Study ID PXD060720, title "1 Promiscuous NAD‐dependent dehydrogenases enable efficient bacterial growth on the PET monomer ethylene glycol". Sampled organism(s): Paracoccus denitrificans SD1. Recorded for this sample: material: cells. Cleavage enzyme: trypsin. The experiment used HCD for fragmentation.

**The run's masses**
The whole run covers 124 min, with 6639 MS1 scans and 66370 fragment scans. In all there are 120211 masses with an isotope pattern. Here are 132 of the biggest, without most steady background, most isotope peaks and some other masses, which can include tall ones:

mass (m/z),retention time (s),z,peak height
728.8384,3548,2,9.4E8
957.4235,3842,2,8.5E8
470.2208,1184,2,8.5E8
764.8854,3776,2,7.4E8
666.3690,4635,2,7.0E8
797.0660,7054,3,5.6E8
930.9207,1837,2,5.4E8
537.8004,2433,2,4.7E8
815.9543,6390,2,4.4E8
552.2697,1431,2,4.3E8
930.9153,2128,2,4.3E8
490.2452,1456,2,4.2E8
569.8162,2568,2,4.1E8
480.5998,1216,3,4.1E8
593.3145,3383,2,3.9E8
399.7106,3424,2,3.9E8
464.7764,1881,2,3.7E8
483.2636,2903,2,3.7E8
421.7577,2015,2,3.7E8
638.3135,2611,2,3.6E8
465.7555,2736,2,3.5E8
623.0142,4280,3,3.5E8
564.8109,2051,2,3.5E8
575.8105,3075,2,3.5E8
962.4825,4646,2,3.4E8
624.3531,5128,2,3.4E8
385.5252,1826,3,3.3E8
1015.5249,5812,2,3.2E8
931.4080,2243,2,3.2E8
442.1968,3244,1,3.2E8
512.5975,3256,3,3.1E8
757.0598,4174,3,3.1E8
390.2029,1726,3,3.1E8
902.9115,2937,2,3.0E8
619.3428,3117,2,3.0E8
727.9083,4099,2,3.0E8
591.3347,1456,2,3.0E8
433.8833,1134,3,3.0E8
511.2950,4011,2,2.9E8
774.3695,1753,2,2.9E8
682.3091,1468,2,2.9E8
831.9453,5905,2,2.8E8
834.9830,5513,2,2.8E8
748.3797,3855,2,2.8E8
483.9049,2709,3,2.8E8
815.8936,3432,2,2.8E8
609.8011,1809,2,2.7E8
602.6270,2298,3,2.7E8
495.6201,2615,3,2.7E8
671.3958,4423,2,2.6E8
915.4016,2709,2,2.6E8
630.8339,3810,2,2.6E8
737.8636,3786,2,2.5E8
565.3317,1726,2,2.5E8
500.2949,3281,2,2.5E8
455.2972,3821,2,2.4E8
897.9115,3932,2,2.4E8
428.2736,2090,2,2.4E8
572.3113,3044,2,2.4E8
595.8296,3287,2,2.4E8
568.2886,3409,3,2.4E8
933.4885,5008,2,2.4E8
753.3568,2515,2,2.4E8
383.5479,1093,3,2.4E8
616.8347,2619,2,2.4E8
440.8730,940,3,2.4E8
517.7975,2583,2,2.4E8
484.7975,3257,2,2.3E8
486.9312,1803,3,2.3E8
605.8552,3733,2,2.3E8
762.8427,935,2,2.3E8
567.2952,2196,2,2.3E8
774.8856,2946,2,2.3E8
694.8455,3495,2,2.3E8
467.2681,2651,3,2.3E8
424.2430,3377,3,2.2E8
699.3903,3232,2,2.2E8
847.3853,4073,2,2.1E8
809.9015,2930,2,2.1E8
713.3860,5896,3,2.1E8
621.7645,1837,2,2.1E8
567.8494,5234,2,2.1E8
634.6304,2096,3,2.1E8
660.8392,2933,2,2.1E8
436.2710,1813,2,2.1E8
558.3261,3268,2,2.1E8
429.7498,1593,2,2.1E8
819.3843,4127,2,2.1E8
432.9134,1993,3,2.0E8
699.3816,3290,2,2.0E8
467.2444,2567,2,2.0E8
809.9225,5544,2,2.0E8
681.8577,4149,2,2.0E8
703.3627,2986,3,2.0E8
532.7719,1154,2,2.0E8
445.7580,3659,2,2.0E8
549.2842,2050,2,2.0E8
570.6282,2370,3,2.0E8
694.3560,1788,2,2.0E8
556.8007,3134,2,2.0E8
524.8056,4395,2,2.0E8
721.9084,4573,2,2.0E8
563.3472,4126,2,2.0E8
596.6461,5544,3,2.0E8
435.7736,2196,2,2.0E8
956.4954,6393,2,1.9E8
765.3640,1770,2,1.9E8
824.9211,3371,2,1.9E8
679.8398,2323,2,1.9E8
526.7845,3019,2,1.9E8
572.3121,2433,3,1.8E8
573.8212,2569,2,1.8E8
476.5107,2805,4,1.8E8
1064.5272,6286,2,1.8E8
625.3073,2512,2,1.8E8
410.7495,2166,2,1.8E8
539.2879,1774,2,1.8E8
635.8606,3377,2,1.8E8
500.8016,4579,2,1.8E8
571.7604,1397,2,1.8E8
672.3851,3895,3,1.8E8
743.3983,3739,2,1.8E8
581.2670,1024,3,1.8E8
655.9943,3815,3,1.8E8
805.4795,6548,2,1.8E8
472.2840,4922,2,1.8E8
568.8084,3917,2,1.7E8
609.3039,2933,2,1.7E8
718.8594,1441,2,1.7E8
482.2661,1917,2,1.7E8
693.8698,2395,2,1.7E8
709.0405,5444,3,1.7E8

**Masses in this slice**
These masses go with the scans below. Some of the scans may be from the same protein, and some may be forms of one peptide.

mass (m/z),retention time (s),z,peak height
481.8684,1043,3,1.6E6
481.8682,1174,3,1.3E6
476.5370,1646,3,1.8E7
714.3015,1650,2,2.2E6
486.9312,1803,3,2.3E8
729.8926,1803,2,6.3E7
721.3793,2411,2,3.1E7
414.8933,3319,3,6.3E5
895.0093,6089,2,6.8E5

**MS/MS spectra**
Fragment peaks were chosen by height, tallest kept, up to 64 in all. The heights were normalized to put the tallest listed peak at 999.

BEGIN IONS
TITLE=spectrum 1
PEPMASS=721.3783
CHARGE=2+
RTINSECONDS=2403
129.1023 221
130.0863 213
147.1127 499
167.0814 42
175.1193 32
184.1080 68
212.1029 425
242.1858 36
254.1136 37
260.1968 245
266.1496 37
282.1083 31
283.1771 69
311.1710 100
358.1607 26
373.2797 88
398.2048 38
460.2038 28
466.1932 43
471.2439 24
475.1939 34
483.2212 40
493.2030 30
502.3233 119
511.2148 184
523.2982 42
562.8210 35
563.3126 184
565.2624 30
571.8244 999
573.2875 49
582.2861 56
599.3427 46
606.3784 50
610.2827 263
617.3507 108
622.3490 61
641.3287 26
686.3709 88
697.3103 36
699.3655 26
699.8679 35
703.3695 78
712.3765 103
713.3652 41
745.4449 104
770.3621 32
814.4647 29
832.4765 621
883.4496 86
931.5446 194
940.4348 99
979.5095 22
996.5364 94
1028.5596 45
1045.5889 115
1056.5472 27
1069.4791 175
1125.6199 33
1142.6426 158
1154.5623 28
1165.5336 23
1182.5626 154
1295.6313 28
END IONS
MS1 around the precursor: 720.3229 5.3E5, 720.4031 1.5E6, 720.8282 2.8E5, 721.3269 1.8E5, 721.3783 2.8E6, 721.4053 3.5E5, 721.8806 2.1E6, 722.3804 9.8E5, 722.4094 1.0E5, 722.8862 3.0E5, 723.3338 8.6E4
Annotation: 147.1127: y_1+, 260.1968: y_2+, 373.2797: y_3+, 502.3233: y_4+, 617.3507: y_5+, 745.4449: y_6+, 832.4765: y_7+, 931.5446: y_8+, 1045.5889: y_9+, 523.2982: y_9++, 1142.6426: y_10+, 571.8244: y_10++, 622.3490: y_11++, 511.2148: b_5+, 610.2827: b_6+, 697.3103: b_7+, 940.4348: b_9+, 1069.4791: b_10+, 1182.5626: b_11+, 129.1023: y_1-H2O+, 130.0863: y_1-NH3+, 242.1858: y_2-H2O+, 599.3427: y_5-H2O+, 814.4647: y_7-H2O+, 1028.5596: y_9-NH3+, 1125.6199: y_10-NH3+, 562.8210: y_10-H2O++, 563.3126: y_10-NH3++, 282.1083: b_3-H2O+, 493.2030: b_5-H2O+, 1165.5336: b_11-NH3+, 483.2212: a_5+, 582.2861: a_6+, 1154.5623: a_11+, 712.3765: p-H2O++, 184.1080: internal PN-CO, 212.1029: internal PN, 311.1710: internal PNV, 358.1607: internal DEL, 398.2048: internal PNVS, 460.2038: internal SKDE, 471.2439: internal DELL, 641.3287: internal PNVSKD
Peptide matches:
#1 (pyro)-QSTPNVSKDELLK	secure
Protein: Pyruvate dehydrogenase E1 component subunit alpha (pdhA, A1B8W4)

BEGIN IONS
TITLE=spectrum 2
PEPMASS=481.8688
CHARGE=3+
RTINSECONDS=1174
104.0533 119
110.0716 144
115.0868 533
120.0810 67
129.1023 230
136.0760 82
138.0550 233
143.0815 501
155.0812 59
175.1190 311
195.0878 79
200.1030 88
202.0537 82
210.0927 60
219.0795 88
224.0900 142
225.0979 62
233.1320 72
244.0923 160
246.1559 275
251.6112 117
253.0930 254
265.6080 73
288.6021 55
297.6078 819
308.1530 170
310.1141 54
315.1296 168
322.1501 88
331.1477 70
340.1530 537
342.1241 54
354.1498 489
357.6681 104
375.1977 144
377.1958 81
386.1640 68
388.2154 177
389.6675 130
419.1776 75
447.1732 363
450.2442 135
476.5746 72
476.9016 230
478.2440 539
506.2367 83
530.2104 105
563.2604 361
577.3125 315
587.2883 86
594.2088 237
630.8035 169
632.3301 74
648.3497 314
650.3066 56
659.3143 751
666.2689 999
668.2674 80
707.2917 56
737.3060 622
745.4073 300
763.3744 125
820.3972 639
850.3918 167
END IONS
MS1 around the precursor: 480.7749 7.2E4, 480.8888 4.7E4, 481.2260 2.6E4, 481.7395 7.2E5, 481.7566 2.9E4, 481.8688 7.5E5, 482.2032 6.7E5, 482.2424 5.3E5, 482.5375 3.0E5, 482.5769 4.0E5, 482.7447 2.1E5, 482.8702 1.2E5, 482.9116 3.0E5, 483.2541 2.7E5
Annotation: 175.1190: y_1+, 246.1559: y_2+, 375.1977: y_3+, 506.2367: y_4+, 563.2604: y_5+, 666.2689: y_6+, 737.3060: y_7+, 850.3918: y_8+, 253.0930: b_2+, 310.1141: b_3+, 447.1732: b_4+, 224.0900: b_4++, 594.2088: b_5+, 297.6078: b_5++, 707.2917: b_6+, 354.1498: b_6++, 389.6675: b_7++, 530.2104: b_5-CH4SO+, 288.6021: b_5-H2O++, 225.0979: a_2+, 419.1776: a_4+, 195.0878: internal HG, 342.1241: internal GHM[+15.9949], 104.0533: M immonium, 110.0716: H immonium
Peptide matches:
#1 DHGHM[+15.9949]LACGMEAR	probable
Protein: Pyruvate dehydrogenase E1 component subunit alpha (pdhA, A1B8W4)
Apparently also in the isolation window: AAGDAVTAMR [z=2] - 143.0815: b_2+, 200.1030: b_3+, 315.1296: b_4+, 377.1958: y_3+, 386.1640: b_5+, 478.2440: y_4+, 577.3125: y_5+, 648.3497: y_6+, 763.3744: y_7+, 820.3972: y_8+

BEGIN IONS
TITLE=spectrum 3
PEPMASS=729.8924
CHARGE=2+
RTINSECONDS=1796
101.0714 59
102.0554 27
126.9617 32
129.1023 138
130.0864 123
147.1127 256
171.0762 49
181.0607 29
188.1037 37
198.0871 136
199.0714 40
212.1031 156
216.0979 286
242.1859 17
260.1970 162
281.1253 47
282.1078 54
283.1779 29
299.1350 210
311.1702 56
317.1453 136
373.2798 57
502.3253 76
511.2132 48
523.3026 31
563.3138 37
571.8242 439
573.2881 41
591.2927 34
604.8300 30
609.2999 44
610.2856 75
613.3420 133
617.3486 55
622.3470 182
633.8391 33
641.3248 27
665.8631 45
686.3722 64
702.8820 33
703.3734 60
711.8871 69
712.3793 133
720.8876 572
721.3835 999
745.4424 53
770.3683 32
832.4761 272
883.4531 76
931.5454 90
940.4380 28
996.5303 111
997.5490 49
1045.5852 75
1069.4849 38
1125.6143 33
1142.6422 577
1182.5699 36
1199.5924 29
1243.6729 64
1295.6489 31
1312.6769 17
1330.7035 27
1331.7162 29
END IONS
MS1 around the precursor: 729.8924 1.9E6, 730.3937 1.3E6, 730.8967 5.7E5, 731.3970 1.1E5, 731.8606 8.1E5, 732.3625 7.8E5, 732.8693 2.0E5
Compared with scan 1, the neutral mass is about 17.03 Da heavier. Recurring here: that scan's y_6+, y_7+, y_8+, y_9+, y_9++, y_10+, y_10++ and y_11++. Moved by the same mass: scan 1's b_11+ to 1199.5924.
Annotation: 147.1127: y_1+, 260.1970: y_2+, 373.2798: y_3+, 502.3253: y_4+, 617.3486: y_5+, 745.4424: y_6+, 832.4761: y_7+, 931.5454: y_8+, 1045.5852: y_9+, 523.3026: y_9++, 1142.6422: y_10+, 571.8242: y_10++, 622.3470: y_11++, 665.8631: y_12++, 216.0979: b_2+, 317.1453: b_3+, 1199.5924: b_11+, 1312.6769: b_12+, 129.1023: y_1-H2O+, 130.0864: y_1-NH3+, 242.1859: y_2-H2O+, 1125.6143: y_10-NH3+, 563.3138: y_10-NH3++, 613.3420: y_11-H2O++, 198.0871: b_2-H2O+, 199.0714: b_2-NH3+, 299.1350: b_3-H2O+, 511.2132: b_5-NH3+, 609.2999: b_6-H2O+, 610.2856: b_6-NH3+, 940.4380: b_9-NH3+, 1069.4849: b_10-NH3+, 1182.5699: b_11-NH3+, 591.2927: b_11-H2O++, 1295.6489: b_12-NH3+, 101.0714: a_1+, 188.1037: a_2+, 720.8876: p-H2O++, 721.3835: p-NH3++, 212.1031: internal PN, 311.1702: internal PNV, 641.3248: internal PNVSKD, 102.0554: E immonium
Peptide matches:
#1 QSTPNVSKDELLK	secure
Protein: Pyruvate dehydrogenase E1 component subunit alpha (pdhA, A1B8W4)

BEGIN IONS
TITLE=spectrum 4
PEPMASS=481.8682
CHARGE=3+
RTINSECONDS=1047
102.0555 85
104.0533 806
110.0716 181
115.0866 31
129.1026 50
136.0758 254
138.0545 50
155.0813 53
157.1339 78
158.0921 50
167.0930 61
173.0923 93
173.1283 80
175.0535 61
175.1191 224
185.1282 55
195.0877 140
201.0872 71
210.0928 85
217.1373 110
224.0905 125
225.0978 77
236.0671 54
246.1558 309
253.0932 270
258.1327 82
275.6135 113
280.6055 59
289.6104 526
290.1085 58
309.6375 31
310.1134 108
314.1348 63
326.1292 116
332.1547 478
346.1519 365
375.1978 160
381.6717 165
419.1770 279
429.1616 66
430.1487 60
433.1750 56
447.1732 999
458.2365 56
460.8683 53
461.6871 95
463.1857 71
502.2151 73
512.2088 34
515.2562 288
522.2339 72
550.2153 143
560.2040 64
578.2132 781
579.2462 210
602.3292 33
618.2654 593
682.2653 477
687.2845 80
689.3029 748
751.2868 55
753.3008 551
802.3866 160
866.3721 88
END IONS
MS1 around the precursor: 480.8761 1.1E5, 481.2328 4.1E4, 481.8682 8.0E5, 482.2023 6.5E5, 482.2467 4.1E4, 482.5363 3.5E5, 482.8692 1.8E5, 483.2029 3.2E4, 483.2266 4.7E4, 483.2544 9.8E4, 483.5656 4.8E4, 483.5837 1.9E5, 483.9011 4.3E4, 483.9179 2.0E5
The same precursor as scan 2, but 2 min earlier. A modification may sit on another residue here, which would move the fragments between the two sites. Shared peaks include scan 2's b_2+, b_3+, b_4+, b_4++, y_1+, y_2+ and y_3+.
Annotation: 175.1191: y_1+, 246.1558: y_2+, 375.1978: y_3+, 522.2339: y_4+, 682.2653: y_6+, 753.3008: y_7+, 253.0932: b_2+, 310.1134: b_3+, 447.1732: b_4+, 224.0905: b_4++, 578.2132: b_5+, 289.6104: b_5++, 346.1519: b_6++, 381.6717: b_7++, 433.1750: b_8++, 461.6871: b_9++, 158.0921: y_1-NH3+, 458.2365: y_4-CH4SO+, 515.2562: y_5-CH4SO+, 618.2654: y_6-CH4SO+, 689.3029: y_7-CH4SO+, 802.3866: y_8-CH4SO+, 429.1616: b_4-H2O+, 560.2040: b_5-H2O+, 280.6055: b_5-H2O++, 225.0978: a_2+, 419.1770: a_4+, 550.2153: a_5+, 157.1339: internal LA-CO, 167.0930: internal HG-CO, 173.0923: internal EA-CO, 175.0535: internal AC, 185.1282: internal LA, 195.0877: internal HG, 201.0872: internal EA, 326.1292: internal GHM, 463.1857: internal HGHM, 102.0555: E immonium, 104.0533: M immonium, 110.0716: H immonium
Peptide matches:
#1 DHGHMLACGM[+15.9949]EAR	probable
Protein: Pyruvate dehydrogenase E1 component subunit alpha (pdhA, A1B8W4)

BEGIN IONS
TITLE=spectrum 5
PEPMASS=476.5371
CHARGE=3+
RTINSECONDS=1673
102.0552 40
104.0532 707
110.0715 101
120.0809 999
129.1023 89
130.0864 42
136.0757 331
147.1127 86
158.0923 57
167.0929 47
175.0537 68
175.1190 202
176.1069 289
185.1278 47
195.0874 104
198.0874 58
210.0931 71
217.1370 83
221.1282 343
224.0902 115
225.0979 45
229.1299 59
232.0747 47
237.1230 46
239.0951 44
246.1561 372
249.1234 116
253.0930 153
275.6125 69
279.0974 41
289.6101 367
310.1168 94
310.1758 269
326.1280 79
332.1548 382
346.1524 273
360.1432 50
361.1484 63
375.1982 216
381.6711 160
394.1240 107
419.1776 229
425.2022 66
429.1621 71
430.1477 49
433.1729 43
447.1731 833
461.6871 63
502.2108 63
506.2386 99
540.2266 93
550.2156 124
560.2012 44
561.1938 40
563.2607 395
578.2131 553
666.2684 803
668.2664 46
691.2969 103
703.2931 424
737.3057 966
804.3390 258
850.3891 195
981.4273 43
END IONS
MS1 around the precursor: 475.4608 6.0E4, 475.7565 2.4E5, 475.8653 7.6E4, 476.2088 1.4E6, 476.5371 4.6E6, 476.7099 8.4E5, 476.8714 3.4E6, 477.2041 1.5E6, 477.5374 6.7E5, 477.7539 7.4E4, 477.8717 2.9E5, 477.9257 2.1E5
Compared with scan 4, the neutral mass is about 15.99 Da lighter. Recurring here: scan 4's b_5++, b_6++, b_7++, b_8++, b_9++, y_1+, y_2+ and y_3+. Moved by the same mass: scan 4's y_4+ to 506.2386, y_6+ to 666.2684, y_7+ to 737.3057.
Annotation: 175.1190: y_1+, 246.1561: y_2+, 375.1982: y_3+, 506.2386: y_4+, 563.2607: y_5+, 666.2684: y_6+, 737.3057: y_7+, 850.3891: y_8+, 981.4273: y_9+, 253.0930: b_2+, 310.1168: b_3+, 447.1731: b_4+, 224.0902: b_4++, 578.2131: b_5+, 289.6101: b_5++, 691.2969: b_6+, 346.1524: b_6++, 381.6711: b_7++, 433.1729: b_8++, 461.6871: b_9++, 158.0923: y_1-NH3+, 229.1299: y_2-NH3+, 429.1621: b_4-H2O+, 560.2012: b_5-H2O+, 225.0979: a_2+, 419.1776: a_4+, 550.2156: a_5+, 167.0929: internal HG-CO, 175.0537: internal AC, 185.1278: internal LA, 195.0874: internal HG, 232.0747: internal ACG, 326.1280: internal GHM, 102.0552: E immonium, 104.0532: M immonium, 110.0715: H immonium
Peptide matches:
#1 DHGHMLACGMEAR	probable
Protein: Pyruvate dehydrogenase E1 component subunit alpha (pdhA, A1B8W4)

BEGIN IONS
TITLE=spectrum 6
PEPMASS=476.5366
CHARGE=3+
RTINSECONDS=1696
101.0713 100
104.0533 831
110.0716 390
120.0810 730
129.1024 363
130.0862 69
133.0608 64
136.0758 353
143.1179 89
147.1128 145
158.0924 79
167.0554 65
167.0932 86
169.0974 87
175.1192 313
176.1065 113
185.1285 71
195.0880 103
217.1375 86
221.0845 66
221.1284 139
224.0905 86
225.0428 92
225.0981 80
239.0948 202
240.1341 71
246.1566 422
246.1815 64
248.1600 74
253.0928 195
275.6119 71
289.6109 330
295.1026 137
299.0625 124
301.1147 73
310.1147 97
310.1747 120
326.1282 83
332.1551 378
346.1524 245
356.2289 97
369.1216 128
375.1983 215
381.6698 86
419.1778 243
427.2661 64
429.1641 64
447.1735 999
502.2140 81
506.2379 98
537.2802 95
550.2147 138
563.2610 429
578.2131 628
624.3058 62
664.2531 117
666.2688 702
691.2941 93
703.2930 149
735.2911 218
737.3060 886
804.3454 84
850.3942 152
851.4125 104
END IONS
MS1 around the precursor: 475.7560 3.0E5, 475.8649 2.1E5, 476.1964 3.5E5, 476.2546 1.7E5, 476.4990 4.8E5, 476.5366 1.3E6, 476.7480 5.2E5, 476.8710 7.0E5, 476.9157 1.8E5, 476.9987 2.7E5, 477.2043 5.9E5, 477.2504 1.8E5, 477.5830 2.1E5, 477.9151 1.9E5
The same precursor as scan 5 and at about the same time. Recurring here: scan 5's y_1+, y_2+, y_3+, y_4+, y_5+, y_6+, y_7+ and y_8+.
Annotation: 175.1192: y_1+, 246.1566: y_2+, 375.1983: y_3+, 506.2379: y_4+, 563.2610: y_5+, 666.2688: y_6+, 737.3060: y_7+, 850.3942: y_8+, 253.0928: b_2+, 310.1147: b_3+, 447.1735: b_4+, 224.0905: b_4++, 578.2131: b_5+, 289.6109: b_5++, 691.2941: b_6+, 346.1524: b_6++, 381.6698: b_7++, 158.0924: y_1-NH3+, 429.1641: b_4-H2O+, 225.0981: a_2+, 419.1778: a_4+, 550.2147: a_5+, 167.0932: internal HG-CO, 185.1285: internal LA, 195.0880: internal HG, 326.1282: internal GHM, 104.0533: M immonium, 110.0716: H immonium
Peptide matches:
#1 DHGHMLACGMEAR	probable
Protein: Pyruvate dehydrogenase E1 component subunit alpha (pdhA, A1B8W4)

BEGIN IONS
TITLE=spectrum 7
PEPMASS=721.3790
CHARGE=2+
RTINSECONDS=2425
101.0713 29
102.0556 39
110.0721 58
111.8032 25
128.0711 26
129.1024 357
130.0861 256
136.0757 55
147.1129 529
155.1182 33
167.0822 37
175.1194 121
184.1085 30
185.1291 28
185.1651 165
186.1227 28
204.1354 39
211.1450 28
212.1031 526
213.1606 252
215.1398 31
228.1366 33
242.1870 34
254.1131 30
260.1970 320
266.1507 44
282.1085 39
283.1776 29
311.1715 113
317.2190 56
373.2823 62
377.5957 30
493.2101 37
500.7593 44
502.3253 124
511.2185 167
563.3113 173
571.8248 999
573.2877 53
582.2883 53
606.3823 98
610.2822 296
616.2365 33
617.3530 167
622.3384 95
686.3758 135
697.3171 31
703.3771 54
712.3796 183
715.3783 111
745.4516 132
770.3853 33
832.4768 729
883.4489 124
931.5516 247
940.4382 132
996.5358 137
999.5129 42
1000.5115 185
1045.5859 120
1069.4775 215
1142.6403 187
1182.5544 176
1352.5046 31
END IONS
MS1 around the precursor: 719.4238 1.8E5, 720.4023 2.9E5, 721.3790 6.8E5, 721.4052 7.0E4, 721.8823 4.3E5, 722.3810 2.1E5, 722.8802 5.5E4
The same precursor as scan 1 and at about the same time. The peaks in common include scan 1's y_5+, y_6+, y_7+, y_8+, y_9+, y_10+, y_10++ and y_11++.
Annotation: 147.1129: y_1+, 260.1970: y_2+, 373.2823: y_3+, 502.3253: y_4+, 617.3530: y_5+, 745.4516: y_6+, 832.4768: y_7+, 931.5516: y_8+, 1045.5859: y_9+, 1142.6403: y_10+, 571.8248: y_10++, 622.3384: y_11++, 511.2185: b_5+, 610.2822: b_6+, 697.3171: b_7+, 940.4382: b_9+, 1069.4775: b_10+, 1182.5544: b_11+, 129.1024: y_1-H2O+, 130.0861: y_1-NH3+, 242.1870: y_2-H2O+, 563.3113: y_10-NH3++, 282.1085: b_3-H2O+, 493.2101: b_5-H2O+, 582.2883: a_6+, 712.3796: p-H2O++, 184.1085: internal PN-CO, 212.1031: internal PN, 311.1715: internal PNV, 101.0713: Q immonium, 102.0556: E immonium
Peptide matches:
#1 (pyro)-QSTPNVSKDELLK	secure
Protein: Pyruvate dehydrogenase E1 component subunit alpha (pdhA, A1B8W4)

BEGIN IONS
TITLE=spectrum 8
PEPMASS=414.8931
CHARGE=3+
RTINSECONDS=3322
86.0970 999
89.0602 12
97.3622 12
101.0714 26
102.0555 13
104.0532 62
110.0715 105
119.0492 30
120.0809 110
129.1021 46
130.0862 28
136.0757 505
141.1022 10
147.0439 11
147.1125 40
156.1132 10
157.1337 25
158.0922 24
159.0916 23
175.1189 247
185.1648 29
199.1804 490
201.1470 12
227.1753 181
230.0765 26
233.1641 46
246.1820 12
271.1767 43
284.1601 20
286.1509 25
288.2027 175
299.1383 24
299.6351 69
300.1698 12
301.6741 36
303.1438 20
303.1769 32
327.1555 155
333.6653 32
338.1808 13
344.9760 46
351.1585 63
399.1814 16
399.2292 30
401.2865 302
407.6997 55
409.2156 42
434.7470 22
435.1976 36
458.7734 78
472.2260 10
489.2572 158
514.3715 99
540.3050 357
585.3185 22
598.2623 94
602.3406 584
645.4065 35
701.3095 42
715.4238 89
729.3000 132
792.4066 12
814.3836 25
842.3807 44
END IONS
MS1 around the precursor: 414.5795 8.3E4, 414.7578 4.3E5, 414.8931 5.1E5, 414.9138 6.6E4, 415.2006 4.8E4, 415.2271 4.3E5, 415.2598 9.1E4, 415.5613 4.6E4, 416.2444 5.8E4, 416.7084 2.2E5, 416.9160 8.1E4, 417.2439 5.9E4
Annotation: 175.1189: y_1+, 288.2027: y_2+, 401.2865: y_3+, 201.1470: y_3++, 514.3715: y_4+, 645.4065: y_5+, 458.7734: y_7++, 540.3050: y_8++, 598.2623: b_4+, 299.6351: b_4++, 729.3000: b_5+, 842.3807: b_6+, 158.0922: y_1-NH3+, 271.1767: y_2-NH3+, 299.1383: a_2+, 701.3095: a_5+, 409.2156: p-NH3+++, 199.1804: internal LL-CO, 227.1753: internal LL, 435.1976: internal YRD, 86.0970: L/I immonium, 104.0532: M immonium, 136.0757: Y immonium
Peptide matches:
#1 YYRDMLLIR	secure
Protein: Pyruvate dehydrogenase E1 component subunit alpha (pdhA, A1B8W4)

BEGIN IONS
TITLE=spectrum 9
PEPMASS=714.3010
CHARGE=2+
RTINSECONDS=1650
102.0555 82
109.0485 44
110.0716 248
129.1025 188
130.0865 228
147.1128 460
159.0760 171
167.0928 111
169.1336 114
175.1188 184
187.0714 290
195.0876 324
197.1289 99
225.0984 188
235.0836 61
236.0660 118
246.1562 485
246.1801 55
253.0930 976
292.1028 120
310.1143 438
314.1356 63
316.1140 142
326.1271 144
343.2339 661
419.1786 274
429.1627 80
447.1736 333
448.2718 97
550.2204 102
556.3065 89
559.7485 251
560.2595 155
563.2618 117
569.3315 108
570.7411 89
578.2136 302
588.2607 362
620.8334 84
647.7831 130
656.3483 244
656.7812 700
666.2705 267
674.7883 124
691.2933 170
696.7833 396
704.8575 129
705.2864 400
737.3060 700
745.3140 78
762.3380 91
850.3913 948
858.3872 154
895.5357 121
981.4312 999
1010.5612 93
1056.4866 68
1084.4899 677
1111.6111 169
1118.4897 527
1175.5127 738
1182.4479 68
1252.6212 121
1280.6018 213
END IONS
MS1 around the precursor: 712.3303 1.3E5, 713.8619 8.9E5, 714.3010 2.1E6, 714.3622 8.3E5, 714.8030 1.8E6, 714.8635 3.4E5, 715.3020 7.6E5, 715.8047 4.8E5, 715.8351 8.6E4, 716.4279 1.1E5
Same neutral mass as scan 6, in a different charge state. Shared peaks include that scan's b_5+, b_6+, y_1+, y_2+, y_5+, y_6+, y_7+ and y_8+.
Annotation: 175.1188: y_1+, 246.1562: y_2+, 563.2618: y_5+, 666.2705: y_6+, 737.3060: y_7+, 850.3913: y_8+, 981.4312: y_9+, 1118.4897: y_10+, 559.7485: y_10++, 1175.5127: y_11+, 588.2607: y_11++, 253.0930: b_2+, 310.1143: b_3+, 447.1736: b_4+, 578.2136: b_5+, 691.2933: b_6+, 762.3380: b_7+, 1182.4479: b_11+, 647.7831: y_12-H2O++, 235.0836: b_2-H2O+, 292.1028: b_3-H2O+, 429.1627: b_4-H2O+, 225.0984: a_2+, 419.1786: a_4+, 550.2204: a_5+, 167.0928: internal HG-CO, 195.0876: internal HG, 326.1271: internal GHM, 102.0555: E immonium, 110.0716: H immonium
Peptide matches:
#1 DHGHMLACGMEAR	probable
Protein: Pyruvate dehydrogenase E1 component subunit alpha (pdhA, A1B8W4)
Apparently also in the isolation window: DAETDGRLPEPVK [z=2] - 147.1128: y_1+, 187.0714: b_2+, 246.1801: y_2+, 316.1140: b_3+, 343.2339: y_3+, 569.3315: y_5+, 745.3140: b_7+, 895.5357: y_8+, 1010.5612: y_9+, 1084.4899: b_10+, 1111.6111: y_10+

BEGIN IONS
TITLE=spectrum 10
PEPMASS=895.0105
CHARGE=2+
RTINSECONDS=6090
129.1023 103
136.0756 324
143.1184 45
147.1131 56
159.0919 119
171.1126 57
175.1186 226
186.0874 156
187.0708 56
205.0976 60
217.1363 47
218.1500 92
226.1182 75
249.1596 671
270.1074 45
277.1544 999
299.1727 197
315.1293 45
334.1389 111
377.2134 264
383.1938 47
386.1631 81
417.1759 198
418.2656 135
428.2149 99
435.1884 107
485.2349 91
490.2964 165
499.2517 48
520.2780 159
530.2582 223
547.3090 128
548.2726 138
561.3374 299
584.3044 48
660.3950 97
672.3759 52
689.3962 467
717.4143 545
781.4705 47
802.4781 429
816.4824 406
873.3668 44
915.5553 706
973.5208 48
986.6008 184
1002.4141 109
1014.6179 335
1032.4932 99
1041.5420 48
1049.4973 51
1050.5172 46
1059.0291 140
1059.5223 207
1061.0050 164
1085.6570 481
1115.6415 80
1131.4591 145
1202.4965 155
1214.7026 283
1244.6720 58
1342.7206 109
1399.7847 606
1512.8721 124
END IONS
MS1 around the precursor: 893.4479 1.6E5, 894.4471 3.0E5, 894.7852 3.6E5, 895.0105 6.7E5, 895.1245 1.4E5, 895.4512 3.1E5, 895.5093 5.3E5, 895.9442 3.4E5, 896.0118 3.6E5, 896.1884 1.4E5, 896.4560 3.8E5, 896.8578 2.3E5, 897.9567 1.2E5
Annotation: 147.1131: y_1+, 218.1500: y_2+, 418.2656: y_4+, 547.3090: y_5+, 660.3950: y_6+, 717.4143: y_7+, 816.4824: y_8+, 915.5553: y_9+, 1014.6179: y_10+, 1085.6570: y_11+, 1214.7026: y_12+, 1399.7847: y_14+, 1512.8721: y_15+, 277.1544: b_2+, 129.1023: y_1-H2O+, 249.1596: a_2+, 143.1184: internal IG-CO, 171.1126: internal IG, 186.0874: internal GQ, 299.1727: internal IGQ, 315.1293: internal GQE, 428.2149: internal IGQE, 136.0756: Y immonium
Peptide matches:
#1 LYIGQEAVVVGLESIAK	secure
Protein: Pyruvate dehydrogenase E1 component subunit alpha (pdhA, A1B8W4)

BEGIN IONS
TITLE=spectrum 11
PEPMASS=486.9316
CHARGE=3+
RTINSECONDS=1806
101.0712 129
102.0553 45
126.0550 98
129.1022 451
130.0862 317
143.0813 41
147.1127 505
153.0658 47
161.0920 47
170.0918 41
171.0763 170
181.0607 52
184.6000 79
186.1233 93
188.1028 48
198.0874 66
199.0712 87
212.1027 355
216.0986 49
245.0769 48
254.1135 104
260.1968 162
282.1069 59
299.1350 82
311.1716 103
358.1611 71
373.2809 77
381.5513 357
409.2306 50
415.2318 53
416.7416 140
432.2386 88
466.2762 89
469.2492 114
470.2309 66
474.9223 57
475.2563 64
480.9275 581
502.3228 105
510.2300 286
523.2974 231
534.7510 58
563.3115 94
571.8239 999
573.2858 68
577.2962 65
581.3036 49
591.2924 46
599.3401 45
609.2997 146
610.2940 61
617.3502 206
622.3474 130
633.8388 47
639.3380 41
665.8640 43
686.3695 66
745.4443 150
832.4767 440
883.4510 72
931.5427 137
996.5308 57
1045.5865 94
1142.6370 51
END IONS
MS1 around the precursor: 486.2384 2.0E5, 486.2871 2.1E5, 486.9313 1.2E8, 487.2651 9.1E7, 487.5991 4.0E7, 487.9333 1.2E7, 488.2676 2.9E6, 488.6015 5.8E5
The same neutral mass as scan 3, at another charge and at about the same time. The peaks in common include scan 3's y_7+, y_8+, y_9+, y_9++, y_10+, y_10++, y_11++ and y_12++.
Annotation: 147.1127: y_1+, 260.1968: y_2+, 373.2809: y_3+, 502.3228: y_4+, 617.3502: y_5+, 745.4443: y_6+, 832.4767: y_7+, 416.7416: y_7++, 931.5427: y_8+, 466.2762: y_8++, 1045.5865: y_9+, 523.2974: y_9++, 1142.6370: y_10+, 571.8239: y_10++, 381.5513: y_10+++, 622.3474: y_11++, 415.2318: y_11+++, 665.8640: y_12++, 216.0986: b_2+, 129.1022: y_1-H2O+, 130.0862: y_1-NH3+, 599.3401: y_5-H2O+, 563.3115: y_10-NH3++, 198.0874: b_2-H2O+, 199.0712: b_2-NH3+, 299.1350: b_3-H2O+, 510.2300: b_5-H2O+, 609.2997: b_6-H2O+, 470.2309: b_9-H2O++, 534.7510: b_10-H2O++, 591.2924: b_11-H2O++, 101.0712: a_1+, 188.1028: a_2+, 480.9275: p-H2O+++, 212.1027: internal PN, 245.0769: internal DE, 311.1716: internal PNV, 358.1611: internal DEL, 102.0553: E immonium
Peptide matches:
#1 QSTPNVSKDELLK	secure
Protein: Pyruvate dehydrogenase E1 component subunit alpha (pdhA, A1B8W4)

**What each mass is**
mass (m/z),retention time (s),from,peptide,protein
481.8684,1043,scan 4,DHGHMLACGM[+15.9949]EAR,pdhA
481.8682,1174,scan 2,DHGHM[+15.9949]LACGMEAR,pdhA
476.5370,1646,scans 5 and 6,DHGHMLACGMEAR,pdhA
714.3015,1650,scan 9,DHGHMLACGMEAR,pdhA
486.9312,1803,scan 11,QSTPNVSKDELLK,pdhA
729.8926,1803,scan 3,QSTPNVSKDELLK,pdhA
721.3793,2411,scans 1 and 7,(pyro)-QSTPNVSKDELLK,pdhA
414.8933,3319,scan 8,YYRDMLLIR,pdhA
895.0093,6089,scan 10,LYIGQEAVVVGLESIAK,pdhA

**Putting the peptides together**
- Scans 1, 2, 3, 4, 5, 6, 7, 8, 9, 10 and 11: 4 peptides of Pyruvate dehydrogenase E1 component subunit alpha (pdhA, A1B8W4). These scans cover residues 9-30, 51-67 and 78-90 of its 343 residues.